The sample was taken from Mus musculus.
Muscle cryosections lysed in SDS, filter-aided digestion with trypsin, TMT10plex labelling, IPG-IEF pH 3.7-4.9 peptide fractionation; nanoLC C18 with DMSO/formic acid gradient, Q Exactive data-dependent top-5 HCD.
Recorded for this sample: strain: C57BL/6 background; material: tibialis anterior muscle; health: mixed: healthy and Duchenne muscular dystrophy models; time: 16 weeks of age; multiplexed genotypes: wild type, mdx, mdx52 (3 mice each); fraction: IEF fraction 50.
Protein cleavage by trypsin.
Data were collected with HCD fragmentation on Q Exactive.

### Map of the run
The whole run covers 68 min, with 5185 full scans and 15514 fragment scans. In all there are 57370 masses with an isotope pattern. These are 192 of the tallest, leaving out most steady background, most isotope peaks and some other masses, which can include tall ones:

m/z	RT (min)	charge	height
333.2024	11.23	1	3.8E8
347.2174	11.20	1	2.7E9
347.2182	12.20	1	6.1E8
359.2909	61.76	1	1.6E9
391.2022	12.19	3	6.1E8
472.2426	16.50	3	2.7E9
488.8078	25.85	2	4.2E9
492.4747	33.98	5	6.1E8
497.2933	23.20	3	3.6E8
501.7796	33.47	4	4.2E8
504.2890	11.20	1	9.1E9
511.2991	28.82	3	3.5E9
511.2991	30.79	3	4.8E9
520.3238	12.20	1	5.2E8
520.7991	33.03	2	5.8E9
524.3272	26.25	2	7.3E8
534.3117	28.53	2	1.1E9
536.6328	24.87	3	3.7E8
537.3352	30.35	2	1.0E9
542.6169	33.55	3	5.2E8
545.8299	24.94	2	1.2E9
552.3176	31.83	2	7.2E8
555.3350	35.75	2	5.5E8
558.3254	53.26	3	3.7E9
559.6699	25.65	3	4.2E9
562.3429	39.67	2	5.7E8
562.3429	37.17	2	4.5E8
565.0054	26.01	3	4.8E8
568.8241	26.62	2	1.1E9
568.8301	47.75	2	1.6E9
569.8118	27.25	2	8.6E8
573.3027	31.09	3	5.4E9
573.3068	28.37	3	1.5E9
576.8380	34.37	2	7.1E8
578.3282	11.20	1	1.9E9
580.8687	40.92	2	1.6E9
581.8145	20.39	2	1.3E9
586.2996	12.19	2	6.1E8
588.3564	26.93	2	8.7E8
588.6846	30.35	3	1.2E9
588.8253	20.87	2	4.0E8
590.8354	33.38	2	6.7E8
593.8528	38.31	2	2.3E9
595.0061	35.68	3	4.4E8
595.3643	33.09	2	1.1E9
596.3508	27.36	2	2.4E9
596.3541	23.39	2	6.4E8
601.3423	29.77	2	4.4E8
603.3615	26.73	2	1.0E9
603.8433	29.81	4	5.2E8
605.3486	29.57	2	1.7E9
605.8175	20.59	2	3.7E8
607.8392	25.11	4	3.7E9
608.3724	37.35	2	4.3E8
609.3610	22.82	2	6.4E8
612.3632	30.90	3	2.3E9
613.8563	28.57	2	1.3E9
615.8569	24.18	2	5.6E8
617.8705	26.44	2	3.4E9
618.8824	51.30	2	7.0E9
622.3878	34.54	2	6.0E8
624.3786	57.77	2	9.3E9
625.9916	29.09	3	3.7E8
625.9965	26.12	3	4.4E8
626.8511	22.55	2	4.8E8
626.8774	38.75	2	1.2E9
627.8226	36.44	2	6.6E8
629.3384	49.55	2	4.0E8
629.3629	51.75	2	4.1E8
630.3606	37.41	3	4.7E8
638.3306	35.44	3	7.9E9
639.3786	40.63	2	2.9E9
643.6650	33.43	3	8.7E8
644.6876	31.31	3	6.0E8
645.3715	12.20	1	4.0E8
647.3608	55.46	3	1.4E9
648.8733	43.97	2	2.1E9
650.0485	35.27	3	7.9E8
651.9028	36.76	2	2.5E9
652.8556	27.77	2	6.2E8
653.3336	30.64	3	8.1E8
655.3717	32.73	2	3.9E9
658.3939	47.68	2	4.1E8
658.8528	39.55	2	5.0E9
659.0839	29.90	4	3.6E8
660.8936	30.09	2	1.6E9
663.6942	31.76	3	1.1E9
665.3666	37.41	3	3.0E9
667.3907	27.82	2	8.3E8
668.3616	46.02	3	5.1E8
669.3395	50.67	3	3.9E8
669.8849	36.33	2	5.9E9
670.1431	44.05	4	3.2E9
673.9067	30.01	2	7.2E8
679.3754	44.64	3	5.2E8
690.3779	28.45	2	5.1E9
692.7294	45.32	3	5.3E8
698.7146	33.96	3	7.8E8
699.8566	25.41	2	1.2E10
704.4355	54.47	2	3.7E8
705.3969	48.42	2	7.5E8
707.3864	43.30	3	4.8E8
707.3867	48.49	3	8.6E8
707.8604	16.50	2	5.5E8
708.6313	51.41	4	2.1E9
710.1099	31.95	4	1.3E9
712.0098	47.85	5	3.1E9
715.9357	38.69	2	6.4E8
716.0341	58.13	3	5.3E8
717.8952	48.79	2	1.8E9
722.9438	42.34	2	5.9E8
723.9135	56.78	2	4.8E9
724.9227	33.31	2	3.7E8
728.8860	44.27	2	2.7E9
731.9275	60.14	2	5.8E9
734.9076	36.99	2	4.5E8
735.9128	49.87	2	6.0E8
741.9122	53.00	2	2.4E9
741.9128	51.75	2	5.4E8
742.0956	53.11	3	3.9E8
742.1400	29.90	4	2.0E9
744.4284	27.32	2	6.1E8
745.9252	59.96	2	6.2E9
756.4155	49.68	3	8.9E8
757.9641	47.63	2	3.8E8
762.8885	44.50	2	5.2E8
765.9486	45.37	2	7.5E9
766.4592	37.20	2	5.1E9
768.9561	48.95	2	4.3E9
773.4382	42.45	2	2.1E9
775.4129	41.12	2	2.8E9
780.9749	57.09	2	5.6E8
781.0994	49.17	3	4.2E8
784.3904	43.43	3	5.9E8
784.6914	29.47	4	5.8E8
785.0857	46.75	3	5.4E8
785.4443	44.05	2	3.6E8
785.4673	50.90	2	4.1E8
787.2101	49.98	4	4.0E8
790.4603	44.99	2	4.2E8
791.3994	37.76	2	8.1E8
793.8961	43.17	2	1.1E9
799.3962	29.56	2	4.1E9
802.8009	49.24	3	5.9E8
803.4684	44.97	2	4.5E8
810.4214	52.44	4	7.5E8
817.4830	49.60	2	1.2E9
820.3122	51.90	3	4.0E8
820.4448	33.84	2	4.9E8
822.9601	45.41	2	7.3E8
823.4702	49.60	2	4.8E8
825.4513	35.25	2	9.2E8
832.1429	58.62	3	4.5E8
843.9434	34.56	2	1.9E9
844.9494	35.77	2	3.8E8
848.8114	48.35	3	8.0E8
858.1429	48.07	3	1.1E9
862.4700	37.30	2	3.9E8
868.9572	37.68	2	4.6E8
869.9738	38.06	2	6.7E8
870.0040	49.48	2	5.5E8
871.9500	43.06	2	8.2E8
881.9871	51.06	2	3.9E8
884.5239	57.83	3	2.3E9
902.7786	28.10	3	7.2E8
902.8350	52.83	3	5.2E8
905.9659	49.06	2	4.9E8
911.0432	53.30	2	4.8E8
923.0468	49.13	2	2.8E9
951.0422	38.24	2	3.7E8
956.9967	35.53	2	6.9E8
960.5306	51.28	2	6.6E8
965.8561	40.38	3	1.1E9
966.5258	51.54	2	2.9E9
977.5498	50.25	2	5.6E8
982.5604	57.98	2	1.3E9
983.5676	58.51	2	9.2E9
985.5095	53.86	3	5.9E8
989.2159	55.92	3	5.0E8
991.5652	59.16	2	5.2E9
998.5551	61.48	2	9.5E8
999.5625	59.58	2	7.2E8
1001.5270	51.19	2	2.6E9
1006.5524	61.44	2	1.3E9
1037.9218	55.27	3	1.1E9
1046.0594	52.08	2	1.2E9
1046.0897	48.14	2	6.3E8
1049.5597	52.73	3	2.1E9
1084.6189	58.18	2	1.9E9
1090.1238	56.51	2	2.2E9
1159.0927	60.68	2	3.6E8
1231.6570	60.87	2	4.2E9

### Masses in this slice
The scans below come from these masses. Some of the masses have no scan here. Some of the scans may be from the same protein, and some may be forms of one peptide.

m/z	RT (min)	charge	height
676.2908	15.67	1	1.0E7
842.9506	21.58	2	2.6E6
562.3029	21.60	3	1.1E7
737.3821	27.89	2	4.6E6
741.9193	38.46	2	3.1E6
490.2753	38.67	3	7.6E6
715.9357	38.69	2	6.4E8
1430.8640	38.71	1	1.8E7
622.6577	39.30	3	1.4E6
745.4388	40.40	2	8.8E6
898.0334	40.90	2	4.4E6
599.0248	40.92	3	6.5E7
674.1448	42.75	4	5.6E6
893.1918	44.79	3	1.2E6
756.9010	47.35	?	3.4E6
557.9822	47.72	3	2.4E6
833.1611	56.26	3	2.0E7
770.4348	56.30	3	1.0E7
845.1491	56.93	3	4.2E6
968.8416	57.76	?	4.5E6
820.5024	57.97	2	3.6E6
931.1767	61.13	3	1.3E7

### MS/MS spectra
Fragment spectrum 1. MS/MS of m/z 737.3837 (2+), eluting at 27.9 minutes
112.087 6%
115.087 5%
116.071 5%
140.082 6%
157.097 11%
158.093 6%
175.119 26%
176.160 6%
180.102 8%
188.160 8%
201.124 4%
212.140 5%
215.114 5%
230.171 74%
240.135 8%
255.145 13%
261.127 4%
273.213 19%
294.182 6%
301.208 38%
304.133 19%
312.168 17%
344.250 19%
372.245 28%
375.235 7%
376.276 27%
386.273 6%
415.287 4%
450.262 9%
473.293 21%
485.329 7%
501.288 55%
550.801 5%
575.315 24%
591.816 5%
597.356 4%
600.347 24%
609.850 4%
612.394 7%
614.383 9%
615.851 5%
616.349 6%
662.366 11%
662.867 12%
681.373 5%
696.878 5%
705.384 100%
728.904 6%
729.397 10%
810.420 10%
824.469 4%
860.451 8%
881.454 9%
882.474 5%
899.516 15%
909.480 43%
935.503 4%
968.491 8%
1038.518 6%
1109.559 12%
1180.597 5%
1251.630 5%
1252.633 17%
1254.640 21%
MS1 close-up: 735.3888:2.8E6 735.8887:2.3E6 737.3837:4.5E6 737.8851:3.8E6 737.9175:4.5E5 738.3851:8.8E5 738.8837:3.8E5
Assignment: (+229.16)-AAEPM(+15.99)EASLGPR (firm)
From: Thioredoxin domain-containing protein 15 (Txndc15, Q6P6J9)
Fragment annotation: 705.384 p-64^2+; 230.171 intact tag; 501.288 b3; 909.480 y9-64; 301.208 b1; 372.245 b2; 175.119 y1; 600.347 y6; 473.293 a3; 273.213 a1; 344.250 a2; 312.168 y3-17; 255.145 y2-17; 1109.559 y11-64; 729.397 y7; 810.420 b6-64; 881.454 b7-64; 968.491 b8-64; 1038.518 y10-64; 158.093 y1-17; 112.087 R-17 immonium; 681.373 b5-64

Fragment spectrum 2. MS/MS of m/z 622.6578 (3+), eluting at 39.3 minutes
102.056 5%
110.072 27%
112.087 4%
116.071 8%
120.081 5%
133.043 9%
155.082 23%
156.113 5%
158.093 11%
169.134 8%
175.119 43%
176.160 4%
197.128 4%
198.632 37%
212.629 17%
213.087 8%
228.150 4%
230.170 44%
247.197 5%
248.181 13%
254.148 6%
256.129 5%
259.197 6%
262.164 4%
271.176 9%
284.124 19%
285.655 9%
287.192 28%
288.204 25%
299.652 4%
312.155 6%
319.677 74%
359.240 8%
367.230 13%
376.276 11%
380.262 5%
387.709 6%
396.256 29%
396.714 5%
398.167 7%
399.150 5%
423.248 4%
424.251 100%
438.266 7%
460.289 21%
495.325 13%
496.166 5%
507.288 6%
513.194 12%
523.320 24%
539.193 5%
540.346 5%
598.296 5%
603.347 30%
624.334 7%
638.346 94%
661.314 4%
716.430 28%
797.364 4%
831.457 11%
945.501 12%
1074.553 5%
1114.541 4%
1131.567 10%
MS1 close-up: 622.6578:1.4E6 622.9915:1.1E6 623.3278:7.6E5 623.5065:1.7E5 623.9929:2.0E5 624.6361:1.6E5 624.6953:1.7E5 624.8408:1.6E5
Assignment: (+229.16)-GHVDPGENDLE(+14.02)TALR (good)
From: Bis(5'-nucleosyl)-tetraphosphatase [asymmetrical] (Nudt2, P56380)
Fragment annotation: 424.251 b2; 638.346 b4; 319.677 b4^2+; 230.170 intact tag; 175.119 y1; 603.347 y5; 396.256 a2; 287.192 b1; 716.430 y6; 110.072 H immonium; 288.204 y2; 523.320 b3; 155.082 internal-PG; 460.289 y4; 284.124 internal-PGE; 212.629 b2^2+; 495.325 a3; 513.194 internal-PGEND; 945.501 y8; 831.457 y7; 158.093 y1-17; 1131.567 y10; 271.176 y2-17; 359.240 y3; 213.087 internal-DP; 398.167 internal-PGEN; 312.155 internal-VDP; 387.709 b6-18^2+; 259.197 a1; 396.714 b6^2+; 102.056 E immonium; 399.150 internal-DPGE; 1074.553 y9; 262.164 b3^2+; 112.087 R-17 immonium; 1114.541 y10-17

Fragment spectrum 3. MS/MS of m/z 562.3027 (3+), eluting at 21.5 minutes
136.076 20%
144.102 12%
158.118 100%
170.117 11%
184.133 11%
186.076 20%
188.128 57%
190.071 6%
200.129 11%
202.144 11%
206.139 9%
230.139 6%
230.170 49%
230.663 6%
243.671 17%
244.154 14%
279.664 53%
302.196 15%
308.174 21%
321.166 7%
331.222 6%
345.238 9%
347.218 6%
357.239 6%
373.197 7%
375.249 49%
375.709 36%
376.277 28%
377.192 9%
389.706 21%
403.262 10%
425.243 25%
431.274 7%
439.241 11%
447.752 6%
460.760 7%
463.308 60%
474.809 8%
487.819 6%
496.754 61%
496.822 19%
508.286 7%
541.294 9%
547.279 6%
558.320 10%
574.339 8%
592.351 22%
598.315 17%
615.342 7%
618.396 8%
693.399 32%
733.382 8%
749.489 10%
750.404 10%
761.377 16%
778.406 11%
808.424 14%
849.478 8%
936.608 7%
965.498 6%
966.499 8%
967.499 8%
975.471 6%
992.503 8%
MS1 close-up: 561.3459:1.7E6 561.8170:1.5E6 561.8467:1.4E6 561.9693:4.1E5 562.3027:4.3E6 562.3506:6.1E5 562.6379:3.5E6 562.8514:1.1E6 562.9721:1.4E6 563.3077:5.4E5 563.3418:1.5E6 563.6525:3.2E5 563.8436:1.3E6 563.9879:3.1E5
Assignment: (+229.16)-RGDGYVDTESK(+229.16) (firm)
From: Selenoprotein W (Selenow, P63300)
Fragment annotation: 496.754 b7^2+; 463.308 y2; 279.664 b3^2+; 230.170 intact tag; 693.399 y4; 376.277 y1; 592.351 y3; 389.706 b5^2+; 308.174 b4^2+; 136.076 Y immonium; 598.315 b4-17; 761.377 b5-17; 808.424 y5; 778.406 b5; 439.241 b6^2+; 558.320 b3; 541.294 b3-17; 992.503 b7; 574.339 y3-18; 615.342 b4; 547.279 b8^2+; 975.471 b7-17

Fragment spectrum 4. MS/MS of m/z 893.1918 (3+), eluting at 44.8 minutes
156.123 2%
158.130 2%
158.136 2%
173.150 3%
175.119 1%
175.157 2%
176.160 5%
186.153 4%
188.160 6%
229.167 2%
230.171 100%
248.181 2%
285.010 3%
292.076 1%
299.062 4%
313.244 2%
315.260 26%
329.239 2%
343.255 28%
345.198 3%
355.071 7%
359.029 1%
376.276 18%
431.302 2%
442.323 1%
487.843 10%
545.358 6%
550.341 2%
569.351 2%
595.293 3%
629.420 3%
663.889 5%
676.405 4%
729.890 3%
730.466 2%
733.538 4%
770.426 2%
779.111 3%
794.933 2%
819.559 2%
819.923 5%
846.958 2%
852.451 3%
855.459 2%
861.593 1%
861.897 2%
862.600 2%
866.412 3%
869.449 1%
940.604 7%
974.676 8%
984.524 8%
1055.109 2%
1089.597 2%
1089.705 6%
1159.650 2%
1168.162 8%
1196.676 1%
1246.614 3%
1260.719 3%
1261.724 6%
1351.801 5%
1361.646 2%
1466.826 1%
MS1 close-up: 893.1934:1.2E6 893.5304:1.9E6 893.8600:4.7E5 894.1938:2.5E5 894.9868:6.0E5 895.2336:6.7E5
Assignment: (+229.16)-IPEGEK(+229.16)VDFDDIQK(+229.16)K(+229.16) (firm)
From: Troponin T, fast skeletal muscle (Tnnt3, Q9QZ47)
Fragment annotation: 230.171 intact tag; 343.255 b1; 315.260 a1; 376.276 y1; 487.843 y4^2+; 1168.162 y14^2+; 974.676 y4; 1089.705 y5; 545.358 y5^2+; 663.889 b8^2+; 1351.801 y7; 676.405 y7^2+; 733.538 y2; 779.111 y14^3+; 852.451 b11^2+; 569.351 b3; 770.426 internal-PEGEK(+229.16); 1055.109 y12^2+; 1159.650 y14-17^2+; 794.933 b10^2+; 431.302 y3^2+; 1466.826 y8; 861.593 y3

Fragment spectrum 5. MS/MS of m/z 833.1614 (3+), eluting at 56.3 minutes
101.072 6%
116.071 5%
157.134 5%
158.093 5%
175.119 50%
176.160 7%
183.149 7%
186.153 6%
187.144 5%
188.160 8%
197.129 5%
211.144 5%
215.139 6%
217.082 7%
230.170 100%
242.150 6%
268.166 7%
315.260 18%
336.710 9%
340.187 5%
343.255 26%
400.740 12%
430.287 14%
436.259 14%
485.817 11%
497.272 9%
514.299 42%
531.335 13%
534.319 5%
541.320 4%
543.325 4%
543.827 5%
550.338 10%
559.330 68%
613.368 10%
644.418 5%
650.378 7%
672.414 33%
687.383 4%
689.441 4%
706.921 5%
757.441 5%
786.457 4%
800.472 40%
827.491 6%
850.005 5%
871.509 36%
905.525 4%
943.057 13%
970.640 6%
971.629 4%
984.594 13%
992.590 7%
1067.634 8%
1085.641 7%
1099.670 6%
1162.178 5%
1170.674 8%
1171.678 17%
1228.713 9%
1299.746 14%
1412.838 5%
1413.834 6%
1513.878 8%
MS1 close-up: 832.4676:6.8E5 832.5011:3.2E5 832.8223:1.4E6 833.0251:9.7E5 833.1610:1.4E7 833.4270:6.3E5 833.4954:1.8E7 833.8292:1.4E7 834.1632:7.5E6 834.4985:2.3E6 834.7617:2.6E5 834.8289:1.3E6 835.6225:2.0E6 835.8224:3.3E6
Assignment: (+229.16)-LSEIQALTLAEEK(+229.16)VPLER (firm)
From: Protein arginine methyltransferase NDUFAF7, mitochondrial (Ndufaf7, Q9CWG8)
Fragment annotation: 230.170 intact tag; 559.330 b3; 175.119 y1; 514.299 y4; 800.472 b5; 871.509 b6; 672.414 b4; 343.255 b1; 315.260 a1; 430.287 b2; 1299.746 y9; 984.594 b7; 531.335 a3; 943.057 b13^2+; 485.817 y6^2+; 613.368 y5; 550.338 y7^2+; 1228.713 y8; 497.272 y4-17; 1067.634 b8-18; 1513.878 y11; 650.378 y9^2+; 992.590 b14^2+; 217.082 internal-SE; 1085.641 b8; 183.149 internal-PL-28; 215.139 internal-LT; 1099.670 y7; 827.491 p-17^3+; 1413.834 y10 isotope; 242.150 internal-IQ; 101.072 Q immonium; 644.418 a4; 158.093 y1-17; 706.921 y10^2+; 197.129 internal-VP; 1412.838 y10; 757.441 y11^2+; 1162.178 b17^2+; 340.187 internal-PLE; 187.144 internal-LT-28; 211.144 internal-PL; 541.320 b3-18

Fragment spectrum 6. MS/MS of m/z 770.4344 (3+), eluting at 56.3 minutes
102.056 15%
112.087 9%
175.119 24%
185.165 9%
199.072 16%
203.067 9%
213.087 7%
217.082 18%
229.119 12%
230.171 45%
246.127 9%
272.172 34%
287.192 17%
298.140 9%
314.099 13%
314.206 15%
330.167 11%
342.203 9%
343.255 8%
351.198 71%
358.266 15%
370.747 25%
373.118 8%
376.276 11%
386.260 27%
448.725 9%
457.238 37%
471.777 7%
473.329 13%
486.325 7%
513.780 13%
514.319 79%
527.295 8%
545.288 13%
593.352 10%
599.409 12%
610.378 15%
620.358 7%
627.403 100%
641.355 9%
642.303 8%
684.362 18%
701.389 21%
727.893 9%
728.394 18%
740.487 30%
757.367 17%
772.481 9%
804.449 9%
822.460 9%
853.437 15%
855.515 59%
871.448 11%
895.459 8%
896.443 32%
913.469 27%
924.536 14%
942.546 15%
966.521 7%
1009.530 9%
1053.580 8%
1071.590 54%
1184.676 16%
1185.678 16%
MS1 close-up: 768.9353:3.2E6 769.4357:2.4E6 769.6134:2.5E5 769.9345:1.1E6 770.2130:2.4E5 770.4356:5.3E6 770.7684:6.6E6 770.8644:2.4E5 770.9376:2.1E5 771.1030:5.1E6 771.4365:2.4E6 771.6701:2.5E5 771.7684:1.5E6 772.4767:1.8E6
Assignment: (+229.16)-GVQLLDSELVLPDC(+57.02)LRPR (firm)
From: E3 ubiquitin-protein ligase NEURL1 (Neurl1, Q923S6)
Fragment annotation: 627.403 b4; 514.319 b3; 351.198 y5^2+; 855.515 b6; 1071.590 b8; 230.171 intact tag; 457.238 y7^2+; 272.172 y2; 896.443 y7-17; 740.487 b5; 386.260 b2; 913.469 y7; 175.119 y1; 701.389 y5; 684.362 y5-17; 217.082 internal-SE; 287.192 b1; 199.072 internal-SE-18; 1185.678 b9 isotope; 1184.676 b9; 102.056 E immonium; 358.266 a2; 610.378 b4-17; 942.546 b7; 924.536 b7-18; 513.780 y8^2+; 229.119 internal-LD; 599.409 a4; 330.167 internal-SEL; 727.893 y12^2+; 448.725 y7-17^2+; 112.087 R-17 immonium; 342.203 internal-LLD; 1009.530 y8-17; 203.067 internal-DS; 895.459 y7-18; 642.303 internal-PDC(+57.02)LR; 373.118 internal-PDC(+57.02); 1053.580 b8-18; 486.325 a3; 213.087 internal-PD

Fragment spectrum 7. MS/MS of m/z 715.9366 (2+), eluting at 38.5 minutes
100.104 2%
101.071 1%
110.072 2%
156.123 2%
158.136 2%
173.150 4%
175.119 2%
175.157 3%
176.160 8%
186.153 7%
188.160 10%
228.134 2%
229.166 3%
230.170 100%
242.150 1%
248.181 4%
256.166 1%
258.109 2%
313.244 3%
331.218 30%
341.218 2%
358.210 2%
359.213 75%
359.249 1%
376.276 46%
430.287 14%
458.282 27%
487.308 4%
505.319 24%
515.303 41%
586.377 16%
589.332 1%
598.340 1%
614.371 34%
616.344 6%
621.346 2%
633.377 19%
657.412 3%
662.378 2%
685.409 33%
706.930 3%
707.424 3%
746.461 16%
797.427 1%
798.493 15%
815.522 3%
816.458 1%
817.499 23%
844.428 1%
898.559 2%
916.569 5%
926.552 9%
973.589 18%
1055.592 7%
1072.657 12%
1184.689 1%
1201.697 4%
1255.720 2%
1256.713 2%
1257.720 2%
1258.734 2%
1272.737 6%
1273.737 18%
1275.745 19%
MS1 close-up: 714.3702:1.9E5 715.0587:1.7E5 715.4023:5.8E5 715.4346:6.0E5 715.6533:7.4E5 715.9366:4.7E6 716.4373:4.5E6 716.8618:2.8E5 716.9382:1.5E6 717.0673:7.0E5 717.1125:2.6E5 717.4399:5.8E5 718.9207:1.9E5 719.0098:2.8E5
Assignment: (+229.16)-EVGVALQEK(+229.16) (firm)
From: Aldo-keto reductase family 1 member B1 (Akr1b1, P45376)
Fragment annotation: 230.170 intact tag; 359.213 b1; 376.276 y1; 515.303 b3; 614.371 b4; 685.409 b5; 331.218 a1; 458.282 b2; 505.319 y2; 817.499 y5; 633.377 y3; 973.589 y7; 586.377 a4; 746.461 y4; 798.493 b6; 430.287 a2; 1072.657 y8; 926.552 b7; 1055.592 b8; 916.569 y6; 487.308 a3; 707.424 p-17^2+; 706.930 p-18^2+; 657.412 a5; 898.559 y6-18; 228.134 internal-GVA; 341.218 internal-GVAL; 258.109 internal-QE; 359.249 y1-17; 242.150 internal-LQ; 101.071 Q immonium; 256.166 internal-VGV

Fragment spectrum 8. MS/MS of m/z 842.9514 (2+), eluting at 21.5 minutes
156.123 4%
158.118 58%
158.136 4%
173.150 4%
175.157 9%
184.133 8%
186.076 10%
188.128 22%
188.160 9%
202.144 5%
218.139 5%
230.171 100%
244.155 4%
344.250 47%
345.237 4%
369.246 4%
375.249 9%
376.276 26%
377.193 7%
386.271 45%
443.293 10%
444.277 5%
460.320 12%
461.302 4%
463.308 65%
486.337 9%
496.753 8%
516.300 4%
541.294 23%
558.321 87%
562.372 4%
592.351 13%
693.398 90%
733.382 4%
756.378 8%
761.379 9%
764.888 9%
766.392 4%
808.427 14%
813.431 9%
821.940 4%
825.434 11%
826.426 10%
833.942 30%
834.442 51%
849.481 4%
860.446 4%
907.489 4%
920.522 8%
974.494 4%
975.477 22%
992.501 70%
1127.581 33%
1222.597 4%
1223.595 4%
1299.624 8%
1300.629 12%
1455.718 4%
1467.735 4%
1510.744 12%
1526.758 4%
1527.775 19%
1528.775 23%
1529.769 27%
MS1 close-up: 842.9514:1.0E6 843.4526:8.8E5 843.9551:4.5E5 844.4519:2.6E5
Same neutral mass as scan 3, in a different charge state and at about the same time. Recurring here: scan 3's b3, b7, b7^2+, y1, y2, y3, y4 and y5.
Assignment: (+229.16)-RGDGYVDTESK(+229.16) (firm)
From: Selenoprotein W (Selenow, P63300)
Fragment annotation: 230.171 intact tag; 693.398 y4; 558.321 b3; 992.501 b7; 463.308 y2; 834.442 p-17^2+; 386.271 b1; 1127.581 y8; 833.942 p-18^2+; 376.276 y1; 541.294 b3-17; 975.477 b7-17; 808.427 y5; 592.351 y3; 1300.629 y10 isotope; 443.293 b2; 761.379 b5-17; 496.753 b7^2+; 1299.624 y10; 974.494 b7-18; 1223.595 b9 isotope; 1222.597 b9; 907.489 y6; 860.446 b6-17

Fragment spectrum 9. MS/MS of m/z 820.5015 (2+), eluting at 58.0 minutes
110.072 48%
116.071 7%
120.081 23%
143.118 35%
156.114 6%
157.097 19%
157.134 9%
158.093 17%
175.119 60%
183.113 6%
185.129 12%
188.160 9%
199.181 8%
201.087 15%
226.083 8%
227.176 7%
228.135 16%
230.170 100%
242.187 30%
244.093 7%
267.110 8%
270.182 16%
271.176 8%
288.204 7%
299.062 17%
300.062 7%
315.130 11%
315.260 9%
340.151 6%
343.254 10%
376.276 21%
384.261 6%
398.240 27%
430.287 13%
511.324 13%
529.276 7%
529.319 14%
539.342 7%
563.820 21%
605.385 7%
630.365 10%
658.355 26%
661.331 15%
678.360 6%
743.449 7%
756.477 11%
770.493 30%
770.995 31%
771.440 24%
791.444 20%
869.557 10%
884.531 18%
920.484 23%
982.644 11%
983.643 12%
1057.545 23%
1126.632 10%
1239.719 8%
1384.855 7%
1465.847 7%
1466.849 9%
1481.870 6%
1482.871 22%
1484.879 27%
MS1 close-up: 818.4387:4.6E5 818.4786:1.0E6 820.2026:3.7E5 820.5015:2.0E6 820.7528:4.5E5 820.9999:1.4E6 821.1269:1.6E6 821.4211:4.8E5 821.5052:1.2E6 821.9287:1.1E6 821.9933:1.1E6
Assignment: (+229.16)-AK(+100.02)ELLGQGLLLR (good)
From: Eukaryotic translation initiation factor 3 subunit C (Eif3c, Q8R1B4)
Fragment annotation: 230.170 intact tag; 175.119 y1; 658.355 b3; 771.440 b4; 563.820 b8^2+; 884.531 b5; 158.093 y1-17; 529.319 b2; 983.643 y9 isotope; 982.644 y9; 756.477 y7; 1126.632 b8; 630.365 a3; 869.557 y8; 271.176 y2-17; 1239.719 b9; 288.204 y2; 743.449 a4; 384.261 y3-17

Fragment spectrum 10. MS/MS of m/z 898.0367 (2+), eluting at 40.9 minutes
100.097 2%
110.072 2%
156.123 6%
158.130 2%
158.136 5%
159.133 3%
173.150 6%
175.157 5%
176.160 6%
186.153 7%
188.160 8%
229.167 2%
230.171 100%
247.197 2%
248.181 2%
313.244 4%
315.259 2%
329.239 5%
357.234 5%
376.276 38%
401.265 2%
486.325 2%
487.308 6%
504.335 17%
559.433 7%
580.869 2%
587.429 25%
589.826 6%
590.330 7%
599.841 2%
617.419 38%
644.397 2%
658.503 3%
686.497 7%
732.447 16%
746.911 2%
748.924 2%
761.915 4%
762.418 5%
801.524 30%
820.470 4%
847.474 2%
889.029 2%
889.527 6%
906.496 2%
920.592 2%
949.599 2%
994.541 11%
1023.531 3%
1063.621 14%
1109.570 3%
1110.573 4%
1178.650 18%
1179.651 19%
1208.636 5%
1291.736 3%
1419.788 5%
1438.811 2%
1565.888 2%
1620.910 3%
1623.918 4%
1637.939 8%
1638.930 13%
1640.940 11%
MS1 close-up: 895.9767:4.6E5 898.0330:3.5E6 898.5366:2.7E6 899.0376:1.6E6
Assignment: (+229.16)-K(+229.16)VDFDDIQK(+229.16) (firm)
From: Troponin T, fast skeletal muscle (Tnnt3, Q9QZ47)
Fragment annotation: 230.171 intact tag; 376.276 y1; 617.419 y3; 801.524 b3; 587.429 b1; 1179.651 b6 isotope; 1178.650 b6; 504.335 y2; 732.447 y4; 1063.621 b5; 994.541 y6; 686.497 b2; 590.330 b6^2+ isotope; 559.433 a1; 487.308 y2-17; 589.826 b6^2+; 889.527 p-17^2+; 1419.788 b8; 1208.636 y8; 1110.573 y7 isotope; 1109.570 y7; 658.503 a2; 1291.736 b7; 486.325 y2-18; 889.029 p-18^2+; 847.474 y5

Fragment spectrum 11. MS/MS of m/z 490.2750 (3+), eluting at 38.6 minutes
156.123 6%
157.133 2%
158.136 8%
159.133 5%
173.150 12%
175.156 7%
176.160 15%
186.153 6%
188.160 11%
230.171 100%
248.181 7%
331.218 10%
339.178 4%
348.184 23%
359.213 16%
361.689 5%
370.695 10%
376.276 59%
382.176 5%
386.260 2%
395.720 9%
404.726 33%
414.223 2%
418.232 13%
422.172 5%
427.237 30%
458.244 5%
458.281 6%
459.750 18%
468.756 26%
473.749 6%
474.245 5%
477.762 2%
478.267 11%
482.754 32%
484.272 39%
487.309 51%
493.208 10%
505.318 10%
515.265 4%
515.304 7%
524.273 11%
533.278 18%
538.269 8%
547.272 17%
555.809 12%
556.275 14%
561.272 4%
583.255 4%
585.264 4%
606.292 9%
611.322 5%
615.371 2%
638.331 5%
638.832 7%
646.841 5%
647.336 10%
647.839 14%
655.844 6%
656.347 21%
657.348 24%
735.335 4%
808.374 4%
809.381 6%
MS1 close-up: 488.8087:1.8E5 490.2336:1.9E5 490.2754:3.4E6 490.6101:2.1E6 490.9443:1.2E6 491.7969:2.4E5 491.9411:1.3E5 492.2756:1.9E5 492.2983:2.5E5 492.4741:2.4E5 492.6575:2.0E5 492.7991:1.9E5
Assignment: (+229.16)-EVGVALQEK(+229.16), carrying a calcium ion in place of two protons (+37.947 Da) at an undetermined site (tentative)
From: Aldo-keto reductase family 1 member B1 (Akr1b1, P45376), if the peptide is right
Fragment annotation: 230.171 intact tag; 376.276 y1; 487.309 a3; 484.272 p-18^3+; 468.756 y6-18^2+; 359.213 b1; 555.809 y8^2+; 331.218 a1; 515.304 b3; 458.281 b2; 477.762 y6^2+

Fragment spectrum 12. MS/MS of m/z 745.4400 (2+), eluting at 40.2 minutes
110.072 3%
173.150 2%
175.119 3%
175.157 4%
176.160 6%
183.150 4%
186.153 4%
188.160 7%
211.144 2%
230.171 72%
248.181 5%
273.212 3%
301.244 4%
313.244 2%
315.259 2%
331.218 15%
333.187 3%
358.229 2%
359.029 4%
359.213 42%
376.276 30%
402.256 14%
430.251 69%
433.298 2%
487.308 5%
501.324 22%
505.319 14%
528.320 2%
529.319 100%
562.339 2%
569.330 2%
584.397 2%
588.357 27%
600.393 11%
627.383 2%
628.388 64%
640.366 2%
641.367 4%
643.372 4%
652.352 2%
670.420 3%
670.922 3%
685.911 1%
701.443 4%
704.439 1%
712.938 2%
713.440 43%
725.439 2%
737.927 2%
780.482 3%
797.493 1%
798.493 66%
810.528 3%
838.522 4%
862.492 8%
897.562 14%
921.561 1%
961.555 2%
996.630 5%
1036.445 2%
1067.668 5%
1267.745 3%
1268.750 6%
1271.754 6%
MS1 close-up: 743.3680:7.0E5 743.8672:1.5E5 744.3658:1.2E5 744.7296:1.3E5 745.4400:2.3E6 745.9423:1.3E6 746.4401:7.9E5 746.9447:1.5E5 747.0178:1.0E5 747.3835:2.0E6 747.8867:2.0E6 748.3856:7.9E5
Assignment: (+229.16)-EAVVPIM(+15.99)EK(+229.16) (firm)
From: Lysosomal thioesterase PPT2 (Ppt2, O35448)
Fragment annotation: 529.319 b3; 230.171 intact tag; 430.251 b2; 798.493 y5-64; 628.388 b4; 713.440 p-64^2+; 359.213 b1; 376.276 y1; 588.357 y3-64; 501.324 a3; 331.218 a1; 505.319 y2; 402.256 a2; 897.562 y6-64; 600.393 a4; 862.492 y5; 487.308 y2-18; 996.630 y7-64; 1067.668 y8-64; 183.150 internal-PI-28; 838.522 b6; 701.443 y4-64; 810.528 a6; 725.439 b5; 961.555 y6; 211.144 internal-PI; 652.352 y3; 921.561 b7-64

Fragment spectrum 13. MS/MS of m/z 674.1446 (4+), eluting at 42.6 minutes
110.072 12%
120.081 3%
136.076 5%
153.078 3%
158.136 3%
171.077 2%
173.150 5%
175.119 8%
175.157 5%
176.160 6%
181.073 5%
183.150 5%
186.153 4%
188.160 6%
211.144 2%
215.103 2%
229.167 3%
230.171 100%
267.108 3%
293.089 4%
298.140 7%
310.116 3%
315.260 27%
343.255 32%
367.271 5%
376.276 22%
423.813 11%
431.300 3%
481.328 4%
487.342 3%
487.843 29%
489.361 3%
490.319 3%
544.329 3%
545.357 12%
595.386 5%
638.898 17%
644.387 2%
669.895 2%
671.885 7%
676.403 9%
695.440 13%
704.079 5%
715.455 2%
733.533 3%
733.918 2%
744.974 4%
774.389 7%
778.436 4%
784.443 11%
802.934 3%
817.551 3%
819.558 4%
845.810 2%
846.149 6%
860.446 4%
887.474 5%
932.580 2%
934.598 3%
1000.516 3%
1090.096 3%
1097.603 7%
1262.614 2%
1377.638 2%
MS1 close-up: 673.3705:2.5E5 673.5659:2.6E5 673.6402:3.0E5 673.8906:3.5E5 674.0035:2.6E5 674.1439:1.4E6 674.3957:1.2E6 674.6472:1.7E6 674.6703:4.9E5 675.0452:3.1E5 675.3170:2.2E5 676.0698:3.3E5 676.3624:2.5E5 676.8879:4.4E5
Compared with scan 4, this peptide measures about 16.00 Da heavier. The peaks in common include that scan's b1, y1, y2, y3^2+, y4^2+, y5^2+ and y7^2+. Shifted by that mass, divided by the ion's charge: scan 4's b8^2+ to 671.885, b10^2+ to 802.934, b11^2+ to 860.446, y14^3+ to 784.443.
Assignment: (+229.16)-IP(+15.99)EGEK(+229.16)VDFDDIQK(+229.16)K(+229.16) (fair)
From: Troponin T, fast skeletal muscle (Tnnt3, Q9QZ47), if the peptide is right
Fragment annotation: 230.171 intact tag; 343.255 b1; 487.843 y4^2+; 315.260 a1; 376.276 y1; 545.357 y5^2+; 784.443 y14^3+; 676.403 y7^2+; 671.885 b8^2+; 367.271 y2^2+; 860.446 b11^2+; 431.300 y3^2+; 733.533 y2; 120.081 F immonium; 802.934 b10^2+; 544.329 internal-GEK(+229.16); 733.918 y8^2+

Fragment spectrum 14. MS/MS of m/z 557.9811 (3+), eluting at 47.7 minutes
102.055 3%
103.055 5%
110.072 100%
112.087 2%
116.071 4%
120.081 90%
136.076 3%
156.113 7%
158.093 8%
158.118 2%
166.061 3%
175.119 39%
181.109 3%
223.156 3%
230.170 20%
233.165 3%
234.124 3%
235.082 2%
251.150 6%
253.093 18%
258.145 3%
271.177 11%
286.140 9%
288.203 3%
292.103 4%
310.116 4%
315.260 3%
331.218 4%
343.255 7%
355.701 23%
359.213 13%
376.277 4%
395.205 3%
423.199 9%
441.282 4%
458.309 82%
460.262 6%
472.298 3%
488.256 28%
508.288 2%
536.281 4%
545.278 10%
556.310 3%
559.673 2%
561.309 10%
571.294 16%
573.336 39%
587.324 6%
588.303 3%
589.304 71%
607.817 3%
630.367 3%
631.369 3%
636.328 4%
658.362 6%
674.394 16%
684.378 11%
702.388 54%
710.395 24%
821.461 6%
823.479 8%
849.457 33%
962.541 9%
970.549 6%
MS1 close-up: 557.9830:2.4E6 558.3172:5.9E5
Assignment: (+229.16)-EETIFLHDGLIR (firm)
From: HECT domain E3 ubiquitin protein ligase 4 (Hectd4, E9Q2E4)
Fragment annotation: 110.072 H immonium; 120.081 F immonium; 458.309 y4; 589.304 b3; 702.388 b4; 175.119 y1; 573.336 y5; 849.457 b5; 488.256 b2; 710.395 y6; 355.701 y6^2+; 230.170 intact tag; 253.093 internal-HD; 674.394 a4; 571.294 b3-18; 359.213 b1; 684.378 b4-18; 271.177 y2-17; 561.309 a3; 286.140 internal-DGL; 423.199 internal-LHDG; 962.541 b6; 823.479 y7; 158.093 y1-17; 821.461 a5; 251.150 internal-LH; 460.262 a2; 970.549 y8; 310.116 internal-HDG; 331.218 a1; 441.282 y4-17; 636.328 b9^2+; 288.203 y2; 607.817 b8^2+; 223.156 internal-LH-28; 556.310 y5-17; 102.055 E immonium; 112.087 R-17 immonium

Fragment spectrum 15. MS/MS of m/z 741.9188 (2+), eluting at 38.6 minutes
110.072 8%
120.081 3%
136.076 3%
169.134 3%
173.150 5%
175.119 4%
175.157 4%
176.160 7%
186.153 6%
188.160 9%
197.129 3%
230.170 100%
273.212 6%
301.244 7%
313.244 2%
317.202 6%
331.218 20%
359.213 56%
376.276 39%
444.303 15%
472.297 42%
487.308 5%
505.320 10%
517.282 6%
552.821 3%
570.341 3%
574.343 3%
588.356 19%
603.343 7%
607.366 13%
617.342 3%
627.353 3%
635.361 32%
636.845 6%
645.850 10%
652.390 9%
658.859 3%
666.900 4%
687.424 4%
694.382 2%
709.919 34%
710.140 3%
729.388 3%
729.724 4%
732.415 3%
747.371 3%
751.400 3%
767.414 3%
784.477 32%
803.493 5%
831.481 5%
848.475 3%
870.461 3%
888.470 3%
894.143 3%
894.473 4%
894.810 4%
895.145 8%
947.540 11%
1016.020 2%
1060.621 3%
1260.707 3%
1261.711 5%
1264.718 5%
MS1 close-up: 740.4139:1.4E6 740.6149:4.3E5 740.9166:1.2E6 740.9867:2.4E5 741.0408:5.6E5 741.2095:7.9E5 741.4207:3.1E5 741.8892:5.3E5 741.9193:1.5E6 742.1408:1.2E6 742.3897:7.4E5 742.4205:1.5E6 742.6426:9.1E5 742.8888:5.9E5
Assignment: (+229.16)-EIYPVM(+15.99)EK(+229.16) (firm)
From: Caspase-12 (Casp12, O08736)
Fragment annotation: 230.170 intact tag; 359.213 b1; 472.297 b2; 376.276 y1; 709.919 p-64^2+; 784.477 y5-64; 635.361 b3; 331.218 a1; 588.356 y3-64; 444.303 a2; 607.366 a3; 947.540 y6-64; 505.320 y2; 487.308 y2-18; 803.493 a5; 831.481 b5; 687.424 y4-64; 136.076 Y immonium; 848.475 y5; 732.415 b4; 1060.621 y7-64

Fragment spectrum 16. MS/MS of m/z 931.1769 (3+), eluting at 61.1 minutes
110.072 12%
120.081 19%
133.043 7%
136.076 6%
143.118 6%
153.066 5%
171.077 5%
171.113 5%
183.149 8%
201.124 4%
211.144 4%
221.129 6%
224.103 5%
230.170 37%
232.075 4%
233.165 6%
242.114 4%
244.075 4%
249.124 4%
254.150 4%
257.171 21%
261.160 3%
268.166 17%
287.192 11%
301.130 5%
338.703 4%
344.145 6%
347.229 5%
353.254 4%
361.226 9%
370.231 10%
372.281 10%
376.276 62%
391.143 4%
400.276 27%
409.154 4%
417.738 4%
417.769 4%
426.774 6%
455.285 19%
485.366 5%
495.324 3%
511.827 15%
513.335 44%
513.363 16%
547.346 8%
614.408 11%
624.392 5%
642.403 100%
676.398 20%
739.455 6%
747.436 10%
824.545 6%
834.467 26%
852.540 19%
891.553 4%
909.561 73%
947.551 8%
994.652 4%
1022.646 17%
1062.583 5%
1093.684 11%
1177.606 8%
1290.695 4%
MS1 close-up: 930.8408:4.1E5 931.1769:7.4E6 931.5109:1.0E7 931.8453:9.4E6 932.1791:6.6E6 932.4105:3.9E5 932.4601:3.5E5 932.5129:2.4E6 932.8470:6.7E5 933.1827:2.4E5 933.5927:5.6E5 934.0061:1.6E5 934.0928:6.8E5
Assignment: (+229.16)-GLLEPLGLAC(+57.02)TFIDDISAYHK(+229.16) (firm)
From: Protein-arginine deiminase type-2 (Padi2, Q08642)
Fragment annotation: 642.403 b4; 909.561 b7; 376.276 y1; 513.335 y2; 230.170 intact tag; 400.276 b2; 834.467 y5; 257.171 y2^2+; 676.398 y3; 852.540 b6; 120.081 F immonium; 1022.646 b8; 268.166 internal-PLG; 513.363 b3; 110.072 H immonium; 287.192 b1; 1093.684 b9; 614.408 a4; 747.436 y4; 372.281 a2; 1177.606 y8; 947.551 y6; 183.149 internal-PL-28; 133.043 C(cam) immonium; 136.076 Y immonium; 824.545 a6; 221.129 internal-TF-28; 739.455 b5; 143.118 internal-LG-28; 233.165 internal-FI-28; 344.145 internal-IDD; 171.113 internal-LG; 485.366 a3; 1062.583 y7; 624.392 b4-18; 301.130 internal-YH; 338.703 y3^2+; 891.553 b7-18; 409.154 internal-C(+57.02)TF; 249.124 internal-TF; 994.652 a8; 391.143 internal-C(+57.02)TF-18; 201.124 internal-IS; 1290.695 y9; 211.144 internal-PL; 232.075 internal-AC(+57.02); 417.738 y5^2+; 495.324 y2-18; 261.160 internal-FI

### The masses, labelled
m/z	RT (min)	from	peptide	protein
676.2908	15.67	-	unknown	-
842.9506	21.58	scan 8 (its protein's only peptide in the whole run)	(+229.16)-RGDGYVDTESK(+229.16)	Selenow (rests on one peptide)
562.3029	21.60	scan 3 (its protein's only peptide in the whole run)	(+229.16)-RGDGYVDTESK(+229.16)	Selenow (rests on one peptide)
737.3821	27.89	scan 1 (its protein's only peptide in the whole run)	(+229.16)-AAEPM(+15.99)EASLGPR	Txndc15 (rests on one peptide)
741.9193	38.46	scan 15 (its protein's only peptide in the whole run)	(+229.16)-EIYPVM(+15.99)EK(+229.16)	Casp12 (rests on one peptide)
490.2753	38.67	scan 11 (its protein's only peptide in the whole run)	(+229.16)-EVGVALQEK(+229.16) + a calcium ion in place of two protons (+37.947 Da) (site open) (only a guess)	Akr1b1, if the peptide is right (rests on one peptide)
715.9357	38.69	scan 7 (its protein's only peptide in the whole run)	(+229.16)-EVGVALQEK(+229.16)	Akr1b1 (rests on one peptide)
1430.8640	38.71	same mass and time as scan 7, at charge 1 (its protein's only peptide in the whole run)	(+229.16)-EVGVALQEK(+229.16)	Akr1b1 (rests on one peptide)
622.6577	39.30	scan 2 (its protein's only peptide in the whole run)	(+229.16)-GHVDPGENDLE(+14.02)TALR	Nudt2 (rests on one peptide)
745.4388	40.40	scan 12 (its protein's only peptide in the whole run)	(+229.16)-EAVVPIM(+15.99)EK(+229.16)	Ppt2 (rests on one peptide)
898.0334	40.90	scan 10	(+229.16)-K(+229.16)VDFDDIQK(+229.16)	Tnnt3
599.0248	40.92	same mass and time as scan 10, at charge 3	(+229.16)-K(+229.16)VDFDDIQK(+229.16)	Tnnt3
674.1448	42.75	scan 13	(+229.16)-IP(+15.99)EGEK(+229.16)VDFDDIQK(+229.16)K(+229.16) (uncertain)	Tnnt3, if the peptide is right
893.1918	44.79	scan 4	(+229.16)-IPEGEK(+229.16)VDFDDIQK(+229.16)K(+229.16)	Tnnt3
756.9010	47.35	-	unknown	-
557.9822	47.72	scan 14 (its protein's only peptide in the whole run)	(+229.16)-EETIFLHDGLIR	Hectd4 (rests on one peptide)
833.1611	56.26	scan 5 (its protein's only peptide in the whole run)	(+229.16)-LSEIQALTLAEEK(+229.16)VPLER	Ndufaf7 (rests on one peptide)
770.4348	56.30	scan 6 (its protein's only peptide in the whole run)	(+229.16)-GVQLLDSELVLPDC(+57.02)LRPR	Neurl1 (rests on one peptide)
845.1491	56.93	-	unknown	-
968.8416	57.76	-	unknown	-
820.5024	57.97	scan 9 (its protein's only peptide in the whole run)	(+229.16)-AK(+100.02)ELLGQGLLLR	Eif3c (rests on one peptide)
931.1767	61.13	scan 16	(+229.16)-GLLEPLGLAC(+57.02)TFIDDISAYHK(+229.16)	Padi2

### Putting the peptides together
- Scans 4 and 10: 2 peptides of Troponin T, fast skeletal muscle (Tnnt3, Q9QZ47). These scans cover residues 62-76 of its 272 residues. Scan 13 may belong here too.